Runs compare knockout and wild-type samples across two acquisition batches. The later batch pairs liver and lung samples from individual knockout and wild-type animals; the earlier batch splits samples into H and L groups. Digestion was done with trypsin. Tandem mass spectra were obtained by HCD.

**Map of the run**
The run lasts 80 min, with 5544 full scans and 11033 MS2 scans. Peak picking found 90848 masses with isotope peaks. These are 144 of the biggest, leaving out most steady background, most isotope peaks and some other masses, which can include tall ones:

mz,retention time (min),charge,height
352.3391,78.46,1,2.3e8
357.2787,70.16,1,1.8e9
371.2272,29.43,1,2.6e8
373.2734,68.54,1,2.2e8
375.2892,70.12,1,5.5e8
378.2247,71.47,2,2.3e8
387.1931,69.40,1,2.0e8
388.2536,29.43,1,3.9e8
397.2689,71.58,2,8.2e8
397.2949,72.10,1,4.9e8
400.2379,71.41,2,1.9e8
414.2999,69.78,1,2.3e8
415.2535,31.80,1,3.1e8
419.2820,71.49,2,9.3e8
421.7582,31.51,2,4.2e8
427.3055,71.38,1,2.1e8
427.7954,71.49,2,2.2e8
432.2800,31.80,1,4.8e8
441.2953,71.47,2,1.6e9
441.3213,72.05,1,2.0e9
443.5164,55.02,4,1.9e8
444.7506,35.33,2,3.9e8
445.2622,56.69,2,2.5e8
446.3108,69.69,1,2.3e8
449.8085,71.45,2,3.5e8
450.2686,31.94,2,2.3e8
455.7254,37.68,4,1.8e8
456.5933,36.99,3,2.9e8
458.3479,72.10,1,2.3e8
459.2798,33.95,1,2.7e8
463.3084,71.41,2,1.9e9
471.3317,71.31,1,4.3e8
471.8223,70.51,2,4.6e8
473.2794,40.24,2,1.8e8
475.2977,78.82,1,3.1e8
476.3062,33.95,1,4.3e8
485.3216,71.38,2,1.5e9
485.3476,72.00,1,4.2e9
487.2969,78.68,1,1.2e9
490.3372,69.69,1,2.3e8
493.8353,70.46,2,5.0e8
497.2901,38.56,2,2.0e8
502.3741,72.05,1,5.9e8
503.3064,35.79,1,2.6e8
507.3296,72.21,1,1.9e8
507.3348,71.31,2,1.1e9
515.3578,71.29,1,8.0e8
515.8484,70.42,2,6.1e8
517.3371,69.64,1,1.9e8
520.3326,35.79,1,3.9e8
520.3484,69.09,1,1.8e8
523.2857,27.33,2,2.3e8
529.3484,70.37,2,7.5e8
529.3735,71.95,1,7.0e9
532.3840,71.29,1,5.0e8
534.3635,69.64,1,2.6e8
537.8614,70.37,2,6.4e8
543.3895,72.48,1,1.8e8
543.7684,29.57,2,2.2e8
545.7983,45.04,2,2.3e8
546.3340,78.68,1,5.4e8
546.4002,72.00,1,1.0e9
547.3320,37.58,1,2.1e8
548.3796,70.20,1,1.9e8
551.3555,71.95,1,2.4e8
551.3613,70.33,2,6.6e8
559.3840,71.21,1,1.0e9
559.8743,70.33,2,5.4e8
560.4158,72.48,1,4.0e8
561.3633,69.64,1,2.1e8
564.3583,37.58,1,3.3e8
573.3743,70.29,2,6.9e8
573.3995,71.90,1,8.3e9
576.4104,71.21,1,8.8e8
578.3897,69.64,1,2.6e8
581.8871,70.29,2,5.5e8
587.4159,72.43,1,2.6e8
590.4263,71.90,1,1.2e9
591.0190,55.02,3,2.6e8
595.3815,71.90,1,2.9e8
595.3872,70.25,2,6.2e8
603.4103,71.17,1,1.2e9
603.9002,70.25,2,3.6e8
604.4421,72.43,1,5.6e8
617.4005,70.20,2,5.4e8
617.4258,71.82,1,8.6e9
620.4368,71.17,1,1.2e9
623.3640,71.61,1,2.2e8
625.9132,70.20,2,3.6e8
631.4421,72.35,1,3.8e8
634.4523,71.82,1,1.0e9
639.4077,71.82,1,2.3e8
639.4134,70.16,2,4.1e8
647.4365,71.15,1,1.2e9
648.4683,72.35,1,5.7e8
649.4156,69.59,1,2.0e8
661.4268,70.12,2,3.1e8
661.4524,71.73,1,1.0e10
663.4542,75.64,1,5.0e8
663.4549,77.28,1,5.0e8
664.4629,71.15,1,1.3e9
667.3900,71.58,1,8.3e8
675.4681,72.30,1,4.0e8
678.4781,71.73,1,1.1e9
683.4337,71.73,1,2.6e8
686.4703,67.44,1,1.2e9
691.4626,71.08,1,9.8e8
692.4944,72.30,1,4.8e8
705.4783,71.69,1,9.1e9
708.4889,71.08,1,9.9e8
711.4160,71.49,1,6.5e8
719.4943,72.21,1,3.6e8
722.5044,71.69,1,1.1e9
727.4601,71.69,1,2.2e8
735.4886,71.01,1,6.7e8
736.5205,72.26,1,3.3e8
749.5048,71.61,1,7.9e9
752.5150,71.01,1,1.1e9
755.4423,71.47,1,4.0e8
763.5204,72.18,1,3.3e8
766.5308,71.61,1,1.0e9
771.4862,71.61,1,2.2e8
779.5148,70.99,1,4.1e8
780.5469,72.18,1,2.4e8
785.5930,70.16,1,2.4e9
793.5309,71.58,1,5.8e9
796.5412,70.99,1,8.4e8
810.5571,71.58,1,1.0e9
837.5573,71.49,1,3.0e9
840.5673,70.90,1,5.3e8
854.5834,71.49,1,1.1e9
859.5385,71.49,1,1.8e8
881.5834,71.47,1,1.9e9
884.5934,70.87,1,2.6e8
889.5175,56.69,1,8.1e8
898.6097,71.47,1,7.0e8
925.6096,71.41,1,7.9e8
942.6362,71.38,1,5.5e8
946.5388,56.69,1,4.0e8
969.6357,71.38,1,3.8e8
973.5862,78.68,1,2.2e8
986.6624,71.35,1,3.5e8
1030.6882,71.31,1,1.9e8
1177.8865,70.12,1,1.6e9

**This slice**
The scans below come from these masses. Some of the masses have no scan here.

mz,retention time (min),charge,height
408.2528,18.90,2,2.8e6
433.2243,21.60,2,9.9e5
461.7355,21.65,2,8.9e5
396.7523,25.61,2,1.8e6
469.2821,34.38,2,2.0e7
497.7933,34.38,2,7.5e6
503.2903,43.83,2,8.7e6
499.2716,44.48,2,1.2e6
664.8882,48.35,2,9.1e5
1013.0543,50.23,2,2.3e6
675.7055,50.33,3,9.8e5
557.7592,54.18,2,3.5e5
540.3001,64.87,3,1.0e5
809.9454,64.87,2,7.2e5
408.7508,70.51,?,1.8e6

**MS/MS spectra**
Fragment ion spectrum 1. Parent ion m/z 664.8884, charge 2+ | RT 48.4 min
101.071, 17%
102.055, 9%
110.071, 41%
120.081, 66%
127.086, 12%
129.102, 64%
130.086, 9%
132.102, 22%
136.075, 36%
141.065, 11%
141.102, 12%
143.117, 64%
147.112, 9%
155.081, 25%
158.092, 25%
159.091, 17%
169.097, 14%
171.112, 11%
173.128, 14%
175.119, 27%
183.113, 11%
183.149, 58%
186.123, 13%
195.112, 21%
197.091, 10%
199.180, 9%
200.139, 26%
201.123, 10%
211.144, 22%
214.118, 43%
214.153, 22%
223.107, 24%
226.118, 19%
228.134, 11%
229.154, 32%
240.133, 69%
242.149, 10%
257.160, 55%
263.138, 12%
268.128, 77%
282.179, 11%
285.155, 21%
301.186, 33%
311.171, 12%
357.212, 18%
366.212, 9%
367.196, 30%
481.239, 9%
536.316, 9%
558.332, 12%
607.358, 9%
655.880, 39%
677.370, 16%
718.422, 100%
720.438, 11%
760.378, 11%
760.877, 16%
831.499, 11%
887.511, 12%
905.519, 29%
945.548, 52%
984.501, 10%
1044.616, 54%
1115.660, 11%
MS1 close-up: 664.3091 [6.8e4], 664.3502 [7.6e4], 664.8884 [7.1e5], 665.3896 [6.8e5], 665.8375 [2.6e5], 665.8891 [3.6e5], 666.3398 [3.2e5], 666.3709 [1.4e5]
Assignment: VNPLGGAIALGHPL
P(correct): 99%
Peaks accounted for:
101.071, 17% none
102.055, 9% none
110.071, 41% imm. H
120.081, 66% none
127.086, 12% none
129.102, 64% none
130.086, 9% none
132.102, 22% y1
136.075, 36% none
141.065, 11% none
141.102, 12% none
143.117, 64% none
147.112, 9% none
155.081, 25% none
158.092, 25% none
159.091, 17% none
169.097, 14% none
171.112, 11% none
173.128, 14% none
175.119, 27% none
183.113, 11% none
183.149, 58% none
186.123, 13% a2
195.112, 21% none
197.091, 10% b2-NH3
199.180, 9% none
200.139, 26% none
201.123, 10% none
211.144, 22% y2-H2O
214.118, 43% b2
214.153, 22% none
223.107, 24% none
226.118, 19% none
228.134, 11% int LGG
229.154, 32% y2
240.133, 69% none
242.149, 10% int GAI
257.160, 55% none
263.138, 12% none
268.128, 77% none
282.179, 11% none
285.155, 21% none
301.186, 33% none
311.171, 12% b3
357.212, 18% none
366.212, 9% y3
367.196, 30% none
481.239, 9% none
536.316, 9% y5
558.332, 12% y12++
607.358, 9% y6
655.880, 39% precursor-H2O++
677.370, 16% none
718.422, 100% none
720.438, 11% y7
760.378, 11% none
760.877, 16% none
831.499, 11% none
887.511, 12% none
905.519, 29% y10
945.548, 52% b11-H2O
984.501, 10% none
1044.616, 54% none
1115.660, 11% y12

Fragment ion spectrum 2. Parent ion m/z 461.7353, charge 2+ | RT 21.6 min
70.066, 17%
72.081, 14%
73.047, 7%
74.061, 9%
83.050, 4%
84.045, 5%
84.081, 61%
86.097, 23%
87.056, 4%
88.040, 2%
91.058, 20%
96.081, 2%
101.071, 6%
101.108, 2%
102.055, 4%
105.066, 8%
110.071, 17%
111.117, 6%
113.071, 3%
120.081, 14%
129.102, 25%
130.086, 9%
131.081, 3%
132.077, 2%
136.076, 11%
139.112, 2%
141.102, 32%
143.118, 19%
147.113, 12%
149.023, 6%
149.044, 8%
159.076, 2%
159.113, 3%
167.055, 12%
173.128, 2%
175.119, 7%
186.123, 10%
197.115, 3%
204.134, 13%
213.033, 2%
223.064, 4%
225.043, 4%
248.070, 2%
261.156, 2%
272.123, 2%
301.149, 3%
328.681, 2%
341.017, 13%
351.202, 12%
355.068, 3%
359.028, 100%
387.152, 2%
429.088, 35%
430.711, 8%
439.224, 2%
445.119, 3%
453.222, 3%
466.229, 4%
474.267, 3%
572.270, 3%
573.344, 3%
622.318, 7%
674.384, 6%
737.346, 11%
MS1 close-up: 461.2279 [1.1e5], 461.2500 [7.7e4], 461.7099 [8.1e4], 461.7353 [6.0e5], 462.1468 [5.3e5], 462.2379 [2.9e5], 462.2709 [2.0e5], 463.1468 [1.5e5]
Assignment: [Carbamidomethyl]-KDGVDFGK
P(correct): 70%
Peaks accounted for:
70.066, 17% none
72.081, 14% imm. V
73.047, 7% none
74.061, 9% none
83.050, 4% none
84.045, 5% none
84.081, 61% imm. K-NH3
86.097, 23% none
87.056, 4% none
88.040, 2% imm. D
91.058, 20% none
96.081, 2% none
101.071, 6% none
101.108, 2% imm. K
102.055, 4% none
105.066, 8% none
110.071, 17% none
111.117, 6% none
113.071, 3% none
120.081, 14% imm. F
129.102, 25% y1-H2O
130.086, 9% y1-NH3
131.081, 3% none
132.077, 2% none
136.076, 11% none
139.112, 2% none
141.102, 32% none
143.118, 19% none
147.113, 12% y1
149.023, 6% none
149.044, 8% none
159.076, 2% none
159.113, 3% none
167.055, 12% none
173.128, 2% none
175.119, 7% none
186.123, 10% b1
197.115, 3% none
204.134, 13% y2
213.033, 2% none
223.064, 4% none
225.043, 4% none
248.070, 2% none
261.156, 2% none
272.123, 2% none
301.149, 3% b2
328.681, 2% none
341.017, 13% none
351.202, 12% y3
355.068, 3% none
359.028, 100% none
387.152, 2% none
429.088, 35% none
430.711, 8% none
439.224, 2% none
445.119, 3% none
453.222, 3% precursor-NH3++
466.229, 4% y4
474.267, 3% none
572.270, 3% b5
573.344, 3% none
622.318, 7% y6
674.384, 6% none
737.346, 11% y7

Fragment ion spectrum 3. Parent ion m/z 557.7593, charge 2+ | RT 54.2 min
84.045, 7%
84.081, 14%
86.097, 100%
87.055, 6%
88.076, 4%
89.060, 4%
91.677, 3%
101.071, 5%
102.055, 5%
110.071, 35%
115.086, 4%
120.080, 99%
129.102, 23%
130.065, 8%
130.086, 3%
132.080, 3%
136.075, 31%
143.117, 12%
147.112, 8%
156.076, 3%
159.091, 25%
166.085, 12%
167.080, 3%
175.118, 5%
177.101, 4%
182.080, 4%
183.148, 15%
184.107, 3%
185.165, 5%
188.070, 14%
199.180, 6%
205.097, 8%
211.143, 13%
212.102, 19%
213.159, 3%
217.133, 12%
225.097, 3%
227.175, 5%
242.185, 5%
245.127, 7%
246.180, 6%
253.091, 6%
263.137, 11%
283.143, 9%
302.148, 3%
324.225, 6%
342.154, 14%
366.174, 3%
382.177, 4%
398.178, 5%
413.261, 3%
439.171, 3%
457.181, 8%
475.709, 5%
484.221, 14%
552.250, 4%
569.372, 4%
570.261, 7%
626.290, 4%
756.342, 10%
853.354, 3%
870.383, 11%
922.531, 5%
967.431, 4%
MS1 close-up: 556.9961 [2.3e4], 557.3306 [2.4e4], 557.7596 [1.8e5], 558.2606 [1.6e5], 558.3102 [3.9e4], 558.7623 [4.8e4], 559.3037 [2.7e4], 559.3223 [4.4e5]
Assignment: FPNWLDHW
P(correct): 99%
Peaks accounted for:
84.045, 7% none
84.081, 14% none
86.097, 100% imm. L/I
87.055, 6% imm. N
88.076, 4% none
89.060, 4% none
91.677, 3% none
101.071, 5% none
102.055, 5% none
110.071, 35% imm. H
115.086, 4% none
120.080, 99% imm. F
129.102, 23% none
130.065, 8% none
130.086, 3% none
132.080, 3% none
136.075, 31% none
143.117, 12% none
147.112, 8% none
156.076, 3% none
159.091, 25% imm. W
166.085, 12% none
167.080, 3% none
175.118, 5% none
177.101, 4% none
182.080, 4% none
183.148, 15% none
184.107, 3% int PN-CO
185.165, 5% none
188.070, 14% none
199.180, 6% none
205.097, 8% y1
211.143, 13% none
212.102, 19% int PN
213.159, 3% none
217.133, 12% a2
225.097, 3% int DH-CO
227.175, 5% none
242.185, 5% none
245.127, 7% b2
246.180, 6% none
253.091, 6% int DH
263.137, 11% none
283.143, 9% none
302.148, 3% none
324.225, 6% none
342.154, 14% y2
366.174, 3% int LDH
382.177, 4% none
398.178, 5% int PNW
413.261, 3% none
439.171, 3% y3-H2O
457.181, 8% y3
475.709, 5% y7-NH3++
484.221, 14% y7++
552.250, 4% y4-H2O
569.372, 4% none
570.261, 7% y4
626.290, 4% int PNWLD
756.342, 10% y5
853.354, 3% y6-NH3
870.383, 11% y6
922.531, 5% none
967.431, 4% y7

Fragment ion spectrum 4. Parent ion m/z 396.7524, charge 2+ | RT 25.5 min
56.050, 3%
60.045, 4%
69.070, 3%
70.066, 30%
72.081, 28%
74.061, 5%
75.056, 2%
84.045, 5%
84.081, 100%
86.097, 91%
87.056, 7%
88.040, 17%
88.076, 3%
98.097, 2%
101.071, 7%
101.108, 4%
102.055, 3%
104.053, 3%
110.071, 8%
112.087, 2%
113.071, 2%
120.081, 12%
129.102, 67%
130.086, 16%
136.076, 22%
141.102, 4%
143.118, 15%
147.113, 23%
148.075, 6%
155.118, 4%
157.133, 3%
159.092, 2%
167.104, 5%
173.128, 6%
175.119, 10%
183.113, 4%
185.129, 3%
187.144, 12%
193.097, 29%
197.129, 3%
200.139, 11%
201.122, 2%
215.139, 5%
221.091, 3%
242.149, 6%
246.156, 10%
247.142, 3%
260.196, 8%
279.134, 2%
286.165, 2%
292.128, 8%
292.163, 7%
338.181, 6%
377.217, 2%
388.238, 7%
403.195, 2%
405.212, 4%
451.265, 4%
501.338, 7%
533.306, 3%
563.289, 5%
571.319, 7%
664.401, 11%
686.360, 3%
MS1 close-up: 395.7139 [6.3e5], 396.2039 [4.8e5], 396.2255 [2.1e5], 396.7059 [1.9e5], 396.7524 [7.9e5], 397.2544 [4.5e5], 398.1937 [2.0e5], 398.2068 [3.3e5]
Assignment: KYGALLK
P(correct): 90%
Peaks accounted for:
56.050, 3% none
60.045, 4% none
69.070, 3% none
70.066, 30% none
72.081, 28% none
74.061, 5% none
75.056, 2% none
84.045, 5% none
84.081, 100% imm. K-NH3
86.097, 91% imm. L/I
87.056, 7% none
88.040, 17% none
88.076, 3% none
98.097, 2% none
101.071, 7% none
101.108, 4% a1
102.055, 3% none
104.053, 3% none
110.071, 8% none
112.087, 2% none
113.071, 2% none
120.081, 12% none
129.102, 67% y1-H2O
130.086, 16% y1-NH3
136.076, 22% imm. Y
141.102, 4% none
143.118, 15% none
147.113, 23% y1
148.075, 6% none
155.118, 4% none
157.133, 3% none
159.092, 2% none
167.104, 5% none
173.128, 6% none
175.119, 10% none
183.113, 4% none
185.129, 3% none
187.144, 12% none
193.097, 29% none
197.129, 3% none
200.139, 11% none
201.122, 2% none
215.139, 5% none
221.091, 3% none
242.149, 6% int GAL
246.156, 10% none
247.142, 3% none
260.196, 8% y2
279.134, 2% none
286.165, 2% none
292.128, 8% int YGA
292.163, 7% b2
338.181, 6% none
377.217, 2% none
388.238, 7% precursor-NH3++
403.195, 2% b4-NH3
405.212, 4% int YGAL
451.265, 4% none
501.338, 7% y5
533.306, 3% b5
563.289, 5% none
571.319, 7% none
664.401, 11% y6
686.360, 3% none

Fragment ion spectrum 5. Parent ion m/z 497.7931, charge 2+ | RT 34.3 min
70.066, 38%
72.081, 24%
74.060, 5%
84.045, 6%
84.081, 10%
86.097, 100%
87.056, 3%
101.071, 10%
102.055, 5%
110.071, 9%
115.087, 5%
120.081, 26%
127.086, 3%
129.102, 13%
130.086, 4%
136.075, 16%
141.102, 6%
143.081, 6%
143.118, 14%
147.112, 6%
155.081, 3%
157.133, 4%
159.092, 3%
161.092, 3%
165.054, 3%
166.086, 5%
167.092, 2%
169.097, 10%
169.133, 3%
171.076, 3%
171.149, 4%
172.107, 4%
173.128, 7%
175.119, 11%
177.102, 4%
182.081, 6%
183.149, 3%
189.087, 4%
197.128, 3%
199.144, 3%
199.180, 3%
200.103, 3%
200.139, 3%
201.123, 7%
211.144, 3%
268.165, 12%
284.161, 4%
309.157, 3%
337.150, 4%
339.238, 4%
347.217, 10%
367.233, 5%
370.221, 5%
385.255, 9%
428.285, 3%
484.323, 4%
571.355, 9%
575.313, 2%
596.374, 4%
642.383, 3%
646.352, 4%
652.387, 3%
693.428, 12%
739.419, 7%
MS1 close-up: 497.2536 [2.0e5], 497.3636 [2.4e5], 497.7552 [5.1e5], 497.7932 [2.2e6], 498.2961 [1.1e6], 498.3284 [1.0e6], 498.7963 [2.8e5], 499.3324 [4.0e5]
Assignment: AALSGLLH[Carbamidomethyl]R
P(correct): 35%
Peaks accounted for:
70.066, 38% none
72.081, 24% none
74.060, 5% none
84.045, 6% none
84.081, 10% none
86.097, 100% imm. L/I
87.056, 3% none
101.071, 10% none
102.055, 5% none
110.071, 9% imm. H
115.087, 5% a2
120.081, 26% none
127.086, 3% none
129.102, 13% none
130.086, 4% none
136.075, 16% none
141.102, 6% none
143.081, 6% b2
143.118, 14% none
147.112, 6% none
155.081, 3% none
157.133, 4% none
159.092, 3% none
161.092, 3% none
165.054, 3% none
166.086, 5% none
167.092, 2% none
169.097, 10% none
169.133, 3% none
171.076, 3% none
171.149, 4% none
172.107, 4% none
173.128, 7% none
175.119, 11% y1
177.102, 4% none
182.081, 6% none
183.149, 3% none
189.087, 4% none
197.128, 3% none
199.144, 3% none
199.180, 3% none
200.103, 3% none
200.139, 3% none
201.123, 7% none
211.144, 3% none
268.165, 12% none
284.161, 4% none
309.157, 3% none
337.150, 4% none
339.238, 4% none
347.217, 10% none
367.233, 5% none
370.221, 5% none
385.255, 9% none
428.285, 3% none
484.323, 4% none
571.355, 9% none
575.313, 2% none
596.374, 4% none
642.383, 3% none
646.352, 4% none
652.387, 3% y5
693.428, 12% none
739.419, 7% y6

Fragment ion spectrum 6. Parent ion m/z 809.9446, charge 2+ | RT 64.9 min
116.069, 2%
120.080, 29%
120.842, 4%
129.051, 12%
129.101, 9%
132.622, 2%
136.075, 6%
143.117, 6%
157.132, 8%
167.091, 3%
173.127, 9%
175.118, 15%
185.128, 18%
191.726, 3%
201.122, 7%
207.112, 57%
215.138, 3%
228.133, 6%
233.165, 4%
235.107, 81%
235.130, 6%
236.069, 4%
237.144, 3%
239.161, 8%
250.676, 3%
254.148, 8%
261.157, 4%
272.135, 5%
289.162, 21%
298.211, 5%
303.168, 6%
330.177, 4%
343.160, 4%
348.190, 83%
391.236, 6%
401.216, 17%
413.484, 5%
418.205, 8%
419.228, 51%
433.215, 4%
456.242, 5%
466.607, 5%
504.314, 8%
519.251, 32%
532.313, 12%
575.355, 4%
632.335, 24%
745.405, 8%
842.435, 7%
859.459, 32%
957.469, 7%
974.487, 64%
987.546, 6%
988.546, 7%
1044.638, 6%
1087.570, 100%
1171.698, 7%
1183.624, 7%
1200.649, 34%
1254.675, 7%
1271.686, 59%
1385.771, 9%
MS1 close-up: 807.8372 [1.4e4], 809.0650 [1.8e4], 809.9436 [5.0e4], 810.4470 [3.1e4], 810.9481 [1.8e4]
Assignment: SFIAILDNLLTENR
P(correct): 99%
Peaks accounted for:
116.069, 2% none
120.080, 29% imm. F
120.842, 4% none
129.051, 12% none
129.101, 9% none
132.622, 2% none
136.075, 6% none
143.117, 6% none
157.132, 8% int IA-CO
167.091, 3% none
173.127, 9% none
175.118, 15% y1
185.128, 18% int IA
191.726, 3% none
201.122, 7% none
207.112, 57% a2
215.138, 3% int LT
228.133, 6% int NL
233.165, 4% int FI-CO
235.107, 81% b2
235.130, 6% none
236.069, 4% none
237.144, 3% none
239.161, 8% none
250.676, 3% none
254.148, 8% none
261.157, 4% int FI
272.135, 5% y2-NH3
289.162, 21% y2
298.211, 5% int IAI
303.168, 6% none
330.177, 4% b3-H2O
343.160, 4% int LDN
348.190, 83% b3
391.236, 6% a4
401.216, 17% b4-H2O
413.484, 5% none
418.205, 8% y3
419.228, 51% b4
433.215, 4% none
456.242, 5% int ILDN
466.607, 5% none
504.314, 8% a5
519.251, 32% y4
532.313, 12% b5
575.355, 4% none
632.335, 24% y5
745.405, 8% none
842.435, 7% y7-NH3
859.459, 32% y7
957.469, 7% y8-NH3
974.487, 64% y8
987.546, 6% b9
988.546, 7% b9 isotope
1044.638, 6% none
1087.570, 100% y9
1171.698, 7% none
1183.624, 7% y10-NH3
1200.649, 34% y10
1254.675, 7% y11-NH3
1271.686, 59% y11
1385.771, 9% none

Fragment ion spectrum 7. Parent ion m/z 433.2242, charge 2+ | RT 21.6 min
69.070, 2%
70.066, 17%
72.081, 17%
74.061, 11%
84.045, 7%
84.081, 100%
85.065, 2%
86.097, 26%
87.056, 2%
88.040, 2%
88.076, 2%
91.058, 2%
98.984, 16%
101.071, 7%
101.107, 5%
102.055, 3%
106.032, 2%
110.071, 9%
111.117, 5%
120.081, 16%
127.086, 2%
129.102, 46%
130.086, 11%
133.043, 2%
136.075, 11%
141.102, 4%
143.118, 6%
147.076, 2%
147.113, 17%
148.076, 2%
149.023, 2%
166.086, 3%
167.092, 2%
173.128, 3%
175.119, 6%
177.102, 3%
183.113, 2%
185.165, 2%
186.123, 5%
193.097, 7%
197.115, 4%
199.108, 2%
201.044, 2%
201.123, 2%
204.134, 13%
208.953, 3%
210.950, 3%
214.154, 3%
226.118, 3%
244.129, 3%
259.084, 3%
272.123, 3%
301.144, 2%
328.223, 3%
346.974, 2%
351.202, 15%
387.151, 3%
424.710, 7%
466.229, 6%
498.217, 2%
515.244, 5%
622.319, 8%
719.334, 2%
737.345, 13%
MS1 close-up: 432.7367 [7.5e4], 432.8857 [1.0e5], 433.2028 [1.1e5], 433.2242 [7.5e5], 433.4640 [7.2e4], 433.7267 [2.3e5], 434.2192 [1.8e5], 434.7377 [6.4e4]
Assignment: KDGVDFGK
P(correct): 99%
Peaks accounted for:
69.070, 2% none
70.066, 17% none
72.081, 17% imm. V
74.061, 11% none
84.045, 7% none
84.081, 100% imm. K-NH3
85.065, 2% none
86.097, 26% none
87.056, 2% none
88.040, 2% imm. D
88.076, 2% none
91.058, 2% none
98.984, 16% none
101.071, 7% none
101.107, 5% a1
102.055, 3% none
106.032, 2% none
110.071, 9% none
111.117, 5% none
120.081, 16% imm. F
127.086, 2% none
129.102, 46% y1-H2O
130.086, 11% y1-NH3
133.043, 2% none
136.075, 11% none
141.102, 4% none
143.118, 6% none
147.076, 2% none
147.113, 17% y1
148.076, 2% none
149.023, 2% none
166.086, 3% none
167.092, 2% none
173.128, 3% none
175.119, 6% none
177.102, 3% none
183.113, 2% none
185.165, 2% none
186.123, 5% y2-H2O
193.097, 7% none
197.115, 4% none
199.108, 2% none
201.044, 2% none
201.123, 2% none
204.134, 13% y2
208.953, 3% none
210.950, 3% none
214.154, 3% none
226.118, 3% b2-H2O
244.129, 3% b2
259.084, 3% none
272.123, 3% int DGV
301.144, 2% none
328.223, 3% none
346.974, 2% none
351.202, 15% y3
387.151, 3% int DGVD
424.710, 7% precursor-NH3++
466.229, 6% y4
498.217, 2% b5-NH3
515.244, 5% b5
622.319, 8% y6
719.334, 2% b7
737.345, 13% y7

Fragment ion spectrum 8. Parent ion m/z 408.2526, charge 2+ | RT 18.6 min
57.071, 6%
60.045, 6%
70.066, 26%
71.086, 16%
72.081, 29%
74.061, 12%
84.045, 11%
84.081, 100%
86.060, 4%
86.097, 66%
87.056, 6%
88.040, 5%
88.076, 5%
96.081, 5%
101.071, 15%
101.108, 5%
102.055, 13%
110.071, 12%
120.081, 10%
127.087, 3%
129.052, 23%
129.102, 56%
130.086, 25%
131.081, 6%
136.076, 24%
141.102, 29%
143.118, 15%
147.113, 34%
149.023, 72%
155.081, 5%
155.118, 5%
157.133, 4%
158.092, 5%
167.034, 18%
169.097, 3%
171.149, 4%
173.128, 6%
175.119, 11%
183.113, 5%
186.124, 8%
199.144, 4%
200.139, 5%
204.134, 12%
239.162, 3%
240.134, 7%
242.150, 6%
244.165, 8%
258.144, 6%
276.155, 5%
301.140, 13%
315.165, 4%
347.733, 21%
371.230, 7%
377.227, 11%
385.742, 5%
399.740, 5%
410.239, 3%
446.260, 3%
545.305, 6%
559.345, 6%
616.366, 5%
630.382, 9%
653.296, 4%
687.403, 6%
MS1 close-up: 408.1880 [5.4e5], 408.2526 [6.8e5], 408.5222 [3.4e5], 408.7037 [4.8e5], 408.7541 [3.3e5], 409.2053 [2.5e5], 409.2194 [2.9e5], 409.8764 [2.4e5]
Assignment: [Carbamidomethyl]-KAGLLEK
P(correct): 70%
Peaks accounted for:
57.071, 6% none
60.045, 6% none
70.066, 26% none
71.086, 16% none
72.081, 29% none
74.061, 12% none
84.045, 11% imm. E-H2O
84.081, 100% imm. K-NH3
86.060, 4% none
86.097, 66% imm. L/I
87.056, 6% none
88.040, 5% none
88.076, 5% none
96.081, 5% none
101.071, 15% none
101.108, 5% imm. K
102.055, 13% imm. E
110.071, 12% none
120.081, 10% none
127.087, 3% none
129.052, 23% none
129.102, 56% y1-H2O
130.086, 25% y1-NH3
131.081, 6% none
136.076, 24% none
141.102, 29% none
143.118, 15% none
147.113, 34% y1
149.023, 72% none
155.081, 5% none
155.118, 5% none
157.133, 4% none
158.092, 5% none
167.034, 18% none
169.097, 3% none
171.149, 4% none
173.128, 6% none
175.119, 11% none
183.113, 5% none
186.124, 8% b1
199.144, 4% none
200.139, 5% none
204.134, 12% none
239.162, 3% none
240.134, 7% b2-NH3
242.150, 6% int AGL
244.165, 8% none
258.144, 6% y2-H2O
276.155, 5% y2
301.140, 13% none
315.165, 4% none
347.733, 21% none
371.230, 7% y3-H2O
377.227, 11% none
385.742, 5% none
399.740, 5% precursor-NH3++
410.239, 3% b4-NH3
446.260, 3% none
545.305, 6% none
559.345, 6% y5
616.366, 5% none
630.382, 9% y6
653.296, 4% none
687.403, 6% none

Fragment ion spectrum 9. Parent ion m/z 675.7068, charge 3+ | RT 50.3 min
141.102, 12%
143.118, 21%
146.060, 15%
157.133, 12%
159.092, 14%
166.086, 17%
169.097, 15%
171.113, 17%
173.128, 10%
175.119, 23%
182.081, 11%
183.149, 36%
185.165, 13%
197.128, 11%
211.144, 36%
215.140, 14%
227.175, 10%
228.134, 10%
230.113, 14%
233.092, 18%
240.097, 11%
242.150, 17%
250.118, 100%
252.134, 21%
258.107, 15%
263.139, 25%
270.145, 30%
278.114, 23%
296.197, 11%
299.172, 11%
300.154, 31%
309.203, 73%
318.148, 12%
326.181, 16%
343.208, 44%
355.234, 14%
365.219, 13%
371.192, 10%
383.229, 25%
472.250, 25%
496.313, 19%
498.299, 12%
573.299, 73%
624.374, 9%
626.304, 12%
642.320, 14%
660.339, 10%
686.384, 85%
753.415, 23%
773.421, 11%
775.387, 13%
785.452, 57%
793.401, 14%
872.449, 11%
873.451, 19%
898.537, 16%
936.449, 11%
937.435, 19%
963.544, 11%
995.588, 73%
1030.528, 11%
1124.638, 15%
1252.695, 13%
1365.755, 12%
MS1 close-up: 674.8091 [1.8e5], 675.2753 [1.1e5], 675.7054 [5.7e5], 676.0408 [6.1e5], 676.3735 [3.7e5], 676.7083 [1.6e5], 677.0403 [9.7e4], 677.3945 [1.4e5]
Assignment: NYPATIIQEPLVLTEPAR
P(correct): 99%
Peaks accounted for:
141.102, 12% int PA-CO
143.118, 21% none
146.060, 15% none
157.133, 12% none
159.092, 14% none
166.086, 17% none
169.097, 15% int PA
171.113, 17% none
173.128, 10% none
175.119, 23% y1
182.081, 11% none
183.149, 36% int PL-CO
185.165, 13% none
197.128, 11% int TI-H2O
211.144, 36% int PL
215.140, 14% int TI
227.175, 10% int II
228.134, 10% none
230.113, 14% int QE-CO
233.092, 18% none
240.097, 11% int QE-H2O
242.150, 17% int IQ
250.118, 100% a2
252.134, 21% int PAT-H2O
258.107, 15% int QE
263.139, 25% none
270.145, 30% int PAT
278.114, 23% b2
296.197, 11% none
299.172, 11% none
300.154, 31% none
309.203, 73% none
318.148, 12% none
326.181, 16% y3-NH3
343.208, 44% y3
355.234, 14% int IIQ
365.219, 13% none
371.192, 10% int IQE
383.229, 25% int PATI
472.250, 25% y4
496.313, 19% int PATII
498.299, 12% y9++
573.299, 73% y5
624.374, 9% int PATIIQ
626.304, 12% none
642.320, 14% b6-H2O
660.339, 10% b6
686.384, 85% y6
753.415, 23% none
773.421, 11% b7
775.387, 13% none
785.452, 57% y7
793.401, 14% none
872.449, 11% none
873.451, 19% none
898.537, 16% y8
936.449, 11% none
937.435, 19% none
963.544, 11% none
995.588, 73% y9
1030.528, 11% b9
1124.638, 15% y10
1252.695, 13% y11
1365.755, 12% none

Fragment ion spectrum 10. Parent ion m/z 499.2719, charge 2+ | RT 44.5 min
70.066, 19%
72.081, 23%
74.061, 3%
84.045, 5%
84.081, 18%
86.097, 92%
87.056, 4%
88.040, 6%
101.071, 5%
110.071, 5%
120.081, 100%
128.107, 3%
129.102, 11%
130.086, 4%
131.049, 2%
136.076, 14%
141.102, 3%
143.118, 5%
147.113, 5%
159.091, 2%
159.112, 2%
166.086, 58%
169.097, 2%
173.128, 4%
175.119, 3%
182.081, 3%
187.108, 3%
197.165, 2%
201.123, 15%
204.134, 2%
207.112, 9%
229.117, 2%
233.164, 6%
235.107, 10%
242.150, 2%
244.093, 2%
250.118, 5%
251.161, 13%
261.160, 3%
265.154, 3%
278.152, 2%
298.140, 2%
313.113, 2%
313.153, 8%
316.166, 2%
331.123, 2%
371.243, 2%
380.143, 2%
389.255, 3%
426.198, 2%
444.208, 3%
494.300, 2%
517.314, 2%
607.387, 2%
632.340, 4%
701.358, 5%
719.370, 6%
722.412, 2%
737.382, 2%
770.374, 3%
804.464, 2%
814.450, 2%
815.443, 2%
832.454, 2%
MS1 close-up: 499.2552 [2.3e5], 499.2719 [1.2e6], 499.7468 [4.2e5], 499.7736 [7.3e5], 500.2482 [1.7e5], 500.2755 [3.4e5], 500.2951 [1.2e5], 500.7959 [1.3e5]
Assignment: KFIQDSIF
P(correct): 98%
Peaks accounted for:
70.066, 19% none
72.081, 23% none
74.061, 3% none
84.045, 5% imm. Q-NH3
84.081, 18% imm. K-NH3
86.097, 92% imm. L/I
87.056, 4% none
88.040, 6% imm. D
101.071, 5% imm. Q
110.071, 5% none
120.081, 100% imm. F
128.107, 3% none
129.102, 11% none
130.086, 4% none
131.049, 2% none
136.076, 14% none
141.102, 3% none
143.118, 5% none
147.113, 5% none
159.091, 2% none
159.112, 2% none
166.086, 58% y1
169.097, 2% none
173.128, 4% int SI-CO
175.119, 3% none
182.081, 3% none
187.108, 3% none
197.165, 2% none
201.123, 15% int SI
204.134, 2% none
207.112, 9% none
229.117, 2% none
233.164, 6% none
235.107, 10% none
242.150, 2% int IQ
244.093, 2% int QD
250.118, 5% none
251.161, 13% none
261.160, 3% y2-H2O
265.154, 3% none
278.152, 2% none
298.140, 2% none
313.113, 2% int QDS-H2O
313.153, 8% none
316.166, 2% none
331.123, 2% int QDS
371.243, 2% b3-H2O
380.143, 2% none
389.255, 3% b3
426.198, 2% none
444.208, 3% int IQDS
494.300, 2% none
517.314, 2% b4
607.387, 2% none
632.340, 4% b5
701.358, 5% b6-H2O
719.370, 6% b6
722.412, 2% none
737.382, 2% none
770.374, 3% none
804.464, 2% a7
814.450, 2% b7-H2O
815.443, 2% none
832.454, 2% b7

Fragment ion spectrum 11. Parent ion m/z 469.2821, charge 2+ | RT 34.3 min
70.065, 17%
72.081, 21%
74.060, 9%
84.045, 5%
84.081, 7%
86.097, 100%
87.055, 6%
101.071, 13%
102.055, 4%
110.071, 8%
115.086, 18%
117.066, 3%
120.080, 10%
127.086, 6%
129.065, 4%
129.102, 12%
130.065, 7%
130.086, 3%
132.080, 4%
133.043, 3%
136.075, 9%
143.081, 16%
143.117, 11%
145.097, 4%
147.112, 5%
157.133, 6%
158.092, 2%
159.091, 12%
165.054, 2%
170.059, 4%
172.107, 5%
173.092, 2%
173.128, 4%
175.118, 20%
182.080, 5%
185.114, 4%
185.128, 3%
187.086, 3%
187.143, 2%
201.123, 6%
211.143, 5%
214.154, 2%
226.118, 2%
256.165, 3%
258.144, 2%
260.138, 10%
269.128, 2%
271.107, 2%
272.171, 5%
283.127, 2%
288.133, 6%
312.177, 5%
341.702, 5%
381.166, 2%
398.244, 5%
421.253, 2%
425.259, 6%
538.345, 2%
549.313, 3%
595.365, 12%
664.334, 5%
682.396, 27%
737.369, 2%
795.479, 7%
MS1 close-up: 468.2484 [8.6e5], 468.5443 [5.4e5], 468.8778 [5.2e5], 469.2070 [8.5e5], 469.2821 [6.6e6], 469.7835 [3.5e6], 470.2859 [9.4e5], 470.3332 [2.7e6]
Assignment: AALSGLLHR
P(correct): 99%
Peaks accounted for:
70.065, 17% none
72.081, 21% none
74.060, 9% none
84.045, 5% none
84.081, 7% none
86.097, 100% imm. L/I
87.055, 6% none
101.071, 13% none
102.055, 4% none
110.071, 8% imm. H
115.086, 18% a2
117.066, 3% none
120.080, 10% none
127.086, 6% none
129.065, 4% none
129.102, 12% none
130.065, 7% none
130.086, 3% none
132.080, 4% none
133.043, 3% none
136.075, 9% none
143.081, 16% b2
143.117, 11% none
145.097, 4% none
147.112, 5% none
157.133, 6% int AL-CO
158.092, 2% y1-NH3
159.091, 12% none
165.054, 2% none
170.059, 4% none
172.107, 5% none
173.092, 2% none
173.128, 4% int LS-CO
175.118, 20% y1
182.080, 5% none
185.114, 4% none
185.128, 3% int AL
187.086, 3% none
187.143, 2% none
201.123, 6% int LS
211.143, 5% none
214.154, 2% none
226.118, 2% none
256.165, 3% b3
258.144, 2% int LSG
260.138, 10% none
269.128, 2% none
271.107, 2% none
272.171, 5% none
283.127, 2% none
288.133, 6% none
312.177, 5% y2
341.702, 5% y6++
381.166, 2% none
398.244, 5% y7++
421.253, 2% int GLLH
425.259, 6% y3
538.345, 2% y4
549.313, 3% none
595.365, 12% y5
664.334, 5% none
682.396, 27% y6
737.369, 2% none
795.479, 7% y7

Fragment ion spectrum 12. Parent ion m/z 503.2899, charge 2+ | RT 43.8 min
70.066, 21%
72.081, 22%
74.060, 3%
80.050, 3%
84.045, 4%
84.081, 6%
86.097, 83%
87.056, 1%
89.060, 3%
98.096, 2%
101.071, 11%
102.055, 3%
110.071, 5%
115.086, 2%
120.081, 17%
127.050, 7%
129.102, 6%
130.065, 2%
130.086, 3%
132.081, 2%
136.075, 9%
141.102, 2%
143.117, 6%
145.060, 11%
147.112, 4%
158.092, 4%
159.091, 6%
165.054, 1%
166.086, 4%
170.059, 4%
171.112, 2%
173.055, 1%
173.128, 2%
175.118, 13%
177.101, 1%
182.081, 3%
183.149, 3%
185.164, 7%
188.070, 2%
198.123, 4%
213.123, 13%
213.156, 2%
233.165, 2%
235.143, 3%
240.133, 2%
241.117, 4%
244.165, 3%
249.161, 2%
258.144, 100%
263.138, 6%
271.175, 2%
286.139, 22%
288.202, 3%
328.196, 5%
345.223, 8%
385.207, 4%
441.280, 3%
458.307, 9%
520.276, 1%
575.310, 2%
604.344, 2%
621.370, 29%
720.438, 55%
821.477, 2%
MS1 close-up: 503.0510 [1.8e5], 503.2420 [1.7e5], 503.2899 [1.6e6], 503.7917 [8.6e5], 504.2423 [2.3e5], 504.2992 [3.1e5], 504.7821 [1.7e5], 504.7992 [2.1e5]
Assignment: [Carbamidomethyl]-DIVYIGLR
P(correct): 85%
Peaks accounted for:
70.066, 21% none
72.081, 22% imm. V
74.060, 3% none
80.050, 3% none
84.045, 4% none
84.081, 6% none
86.097, 83% imm. L/I
87.056, 1% none
89.060, 3% none
98.096, 2% none
101.071, 11% none
102.055, 3% none
110.071, 5% none
115.086, 2% none
120.081, 17% none
127.050, 7% none
129.102, 6% none
130.065, 2% none
130.086, 3% none
132.081, 2% none
136.075, 9% imm. Y
141.102, 2% none
143.117, 6% int IG-CO
145.060, 11% a1
147.112, 4% none
158.092, 4% y1-NH3
159.091, 6% none
165.054, 1% none
166.086, 4% none
170.059, 4% none
171.112, 2% int IG
173.055, 1% b1
173.128, 2% none
175.118, 13% y1
177.101, 1% none
182.081, 3% none
183.149, 3% none
185.164, 7% none
188.070, 2% none
198.123, 4% none
213.123, 13% none
213.156, 2% none
233.165, 2% none
235.143, 3% int VY-CO
240.133, 2% none
241.117, 4% none
244.165, 3% none
249.161, 2% none
258.144, 100% a2
263.138, 6% int VY
271.175, 2% y2-NH3
286.139, 22% b2
288.202, 3% y2
328.196, 5% y3-NH3
345.223, 8% y3
385.207, 4% b3
441.280, 3% y4-NH3
458.307, 9% y4
520.276, 1% none
575.310, 2% none
604.344, 2% y5-NH3
621.370, 29% y5
720.438, 55% y6
821.477, 2% none

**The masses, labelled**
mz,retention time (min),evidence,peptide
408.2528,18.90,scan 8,[Carbamidomethyl]-KAGLLEK (uncertain)
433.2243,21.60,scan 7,KDGVDFGK
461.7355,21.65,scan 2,[Carbamidomethyl]-KDGVDFGK (uncertain)
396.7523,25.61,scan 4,KYGALLK
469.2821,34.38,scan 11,AALSGLLHR
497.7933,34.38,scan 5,AALSGLLH[Carbamidomethyl]R (only a guess)
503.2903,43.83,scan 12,[Carbamidomethyl]-DIVYIGLR
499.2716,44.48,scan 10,KFIQDSIF
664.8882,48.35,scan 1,VNPLGGAIALGHPL
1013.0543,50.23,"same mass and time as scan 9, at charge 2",NYPATIIQEPLVLTEPAR
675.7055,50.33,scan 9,NYPATIIQEPLVLTEPAR
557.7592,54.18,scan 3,FPNWLDHW
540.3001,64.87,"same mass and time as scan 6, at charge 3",SFIAILDNLLTENR
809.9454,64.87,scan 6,SFIAILDNLLTENR
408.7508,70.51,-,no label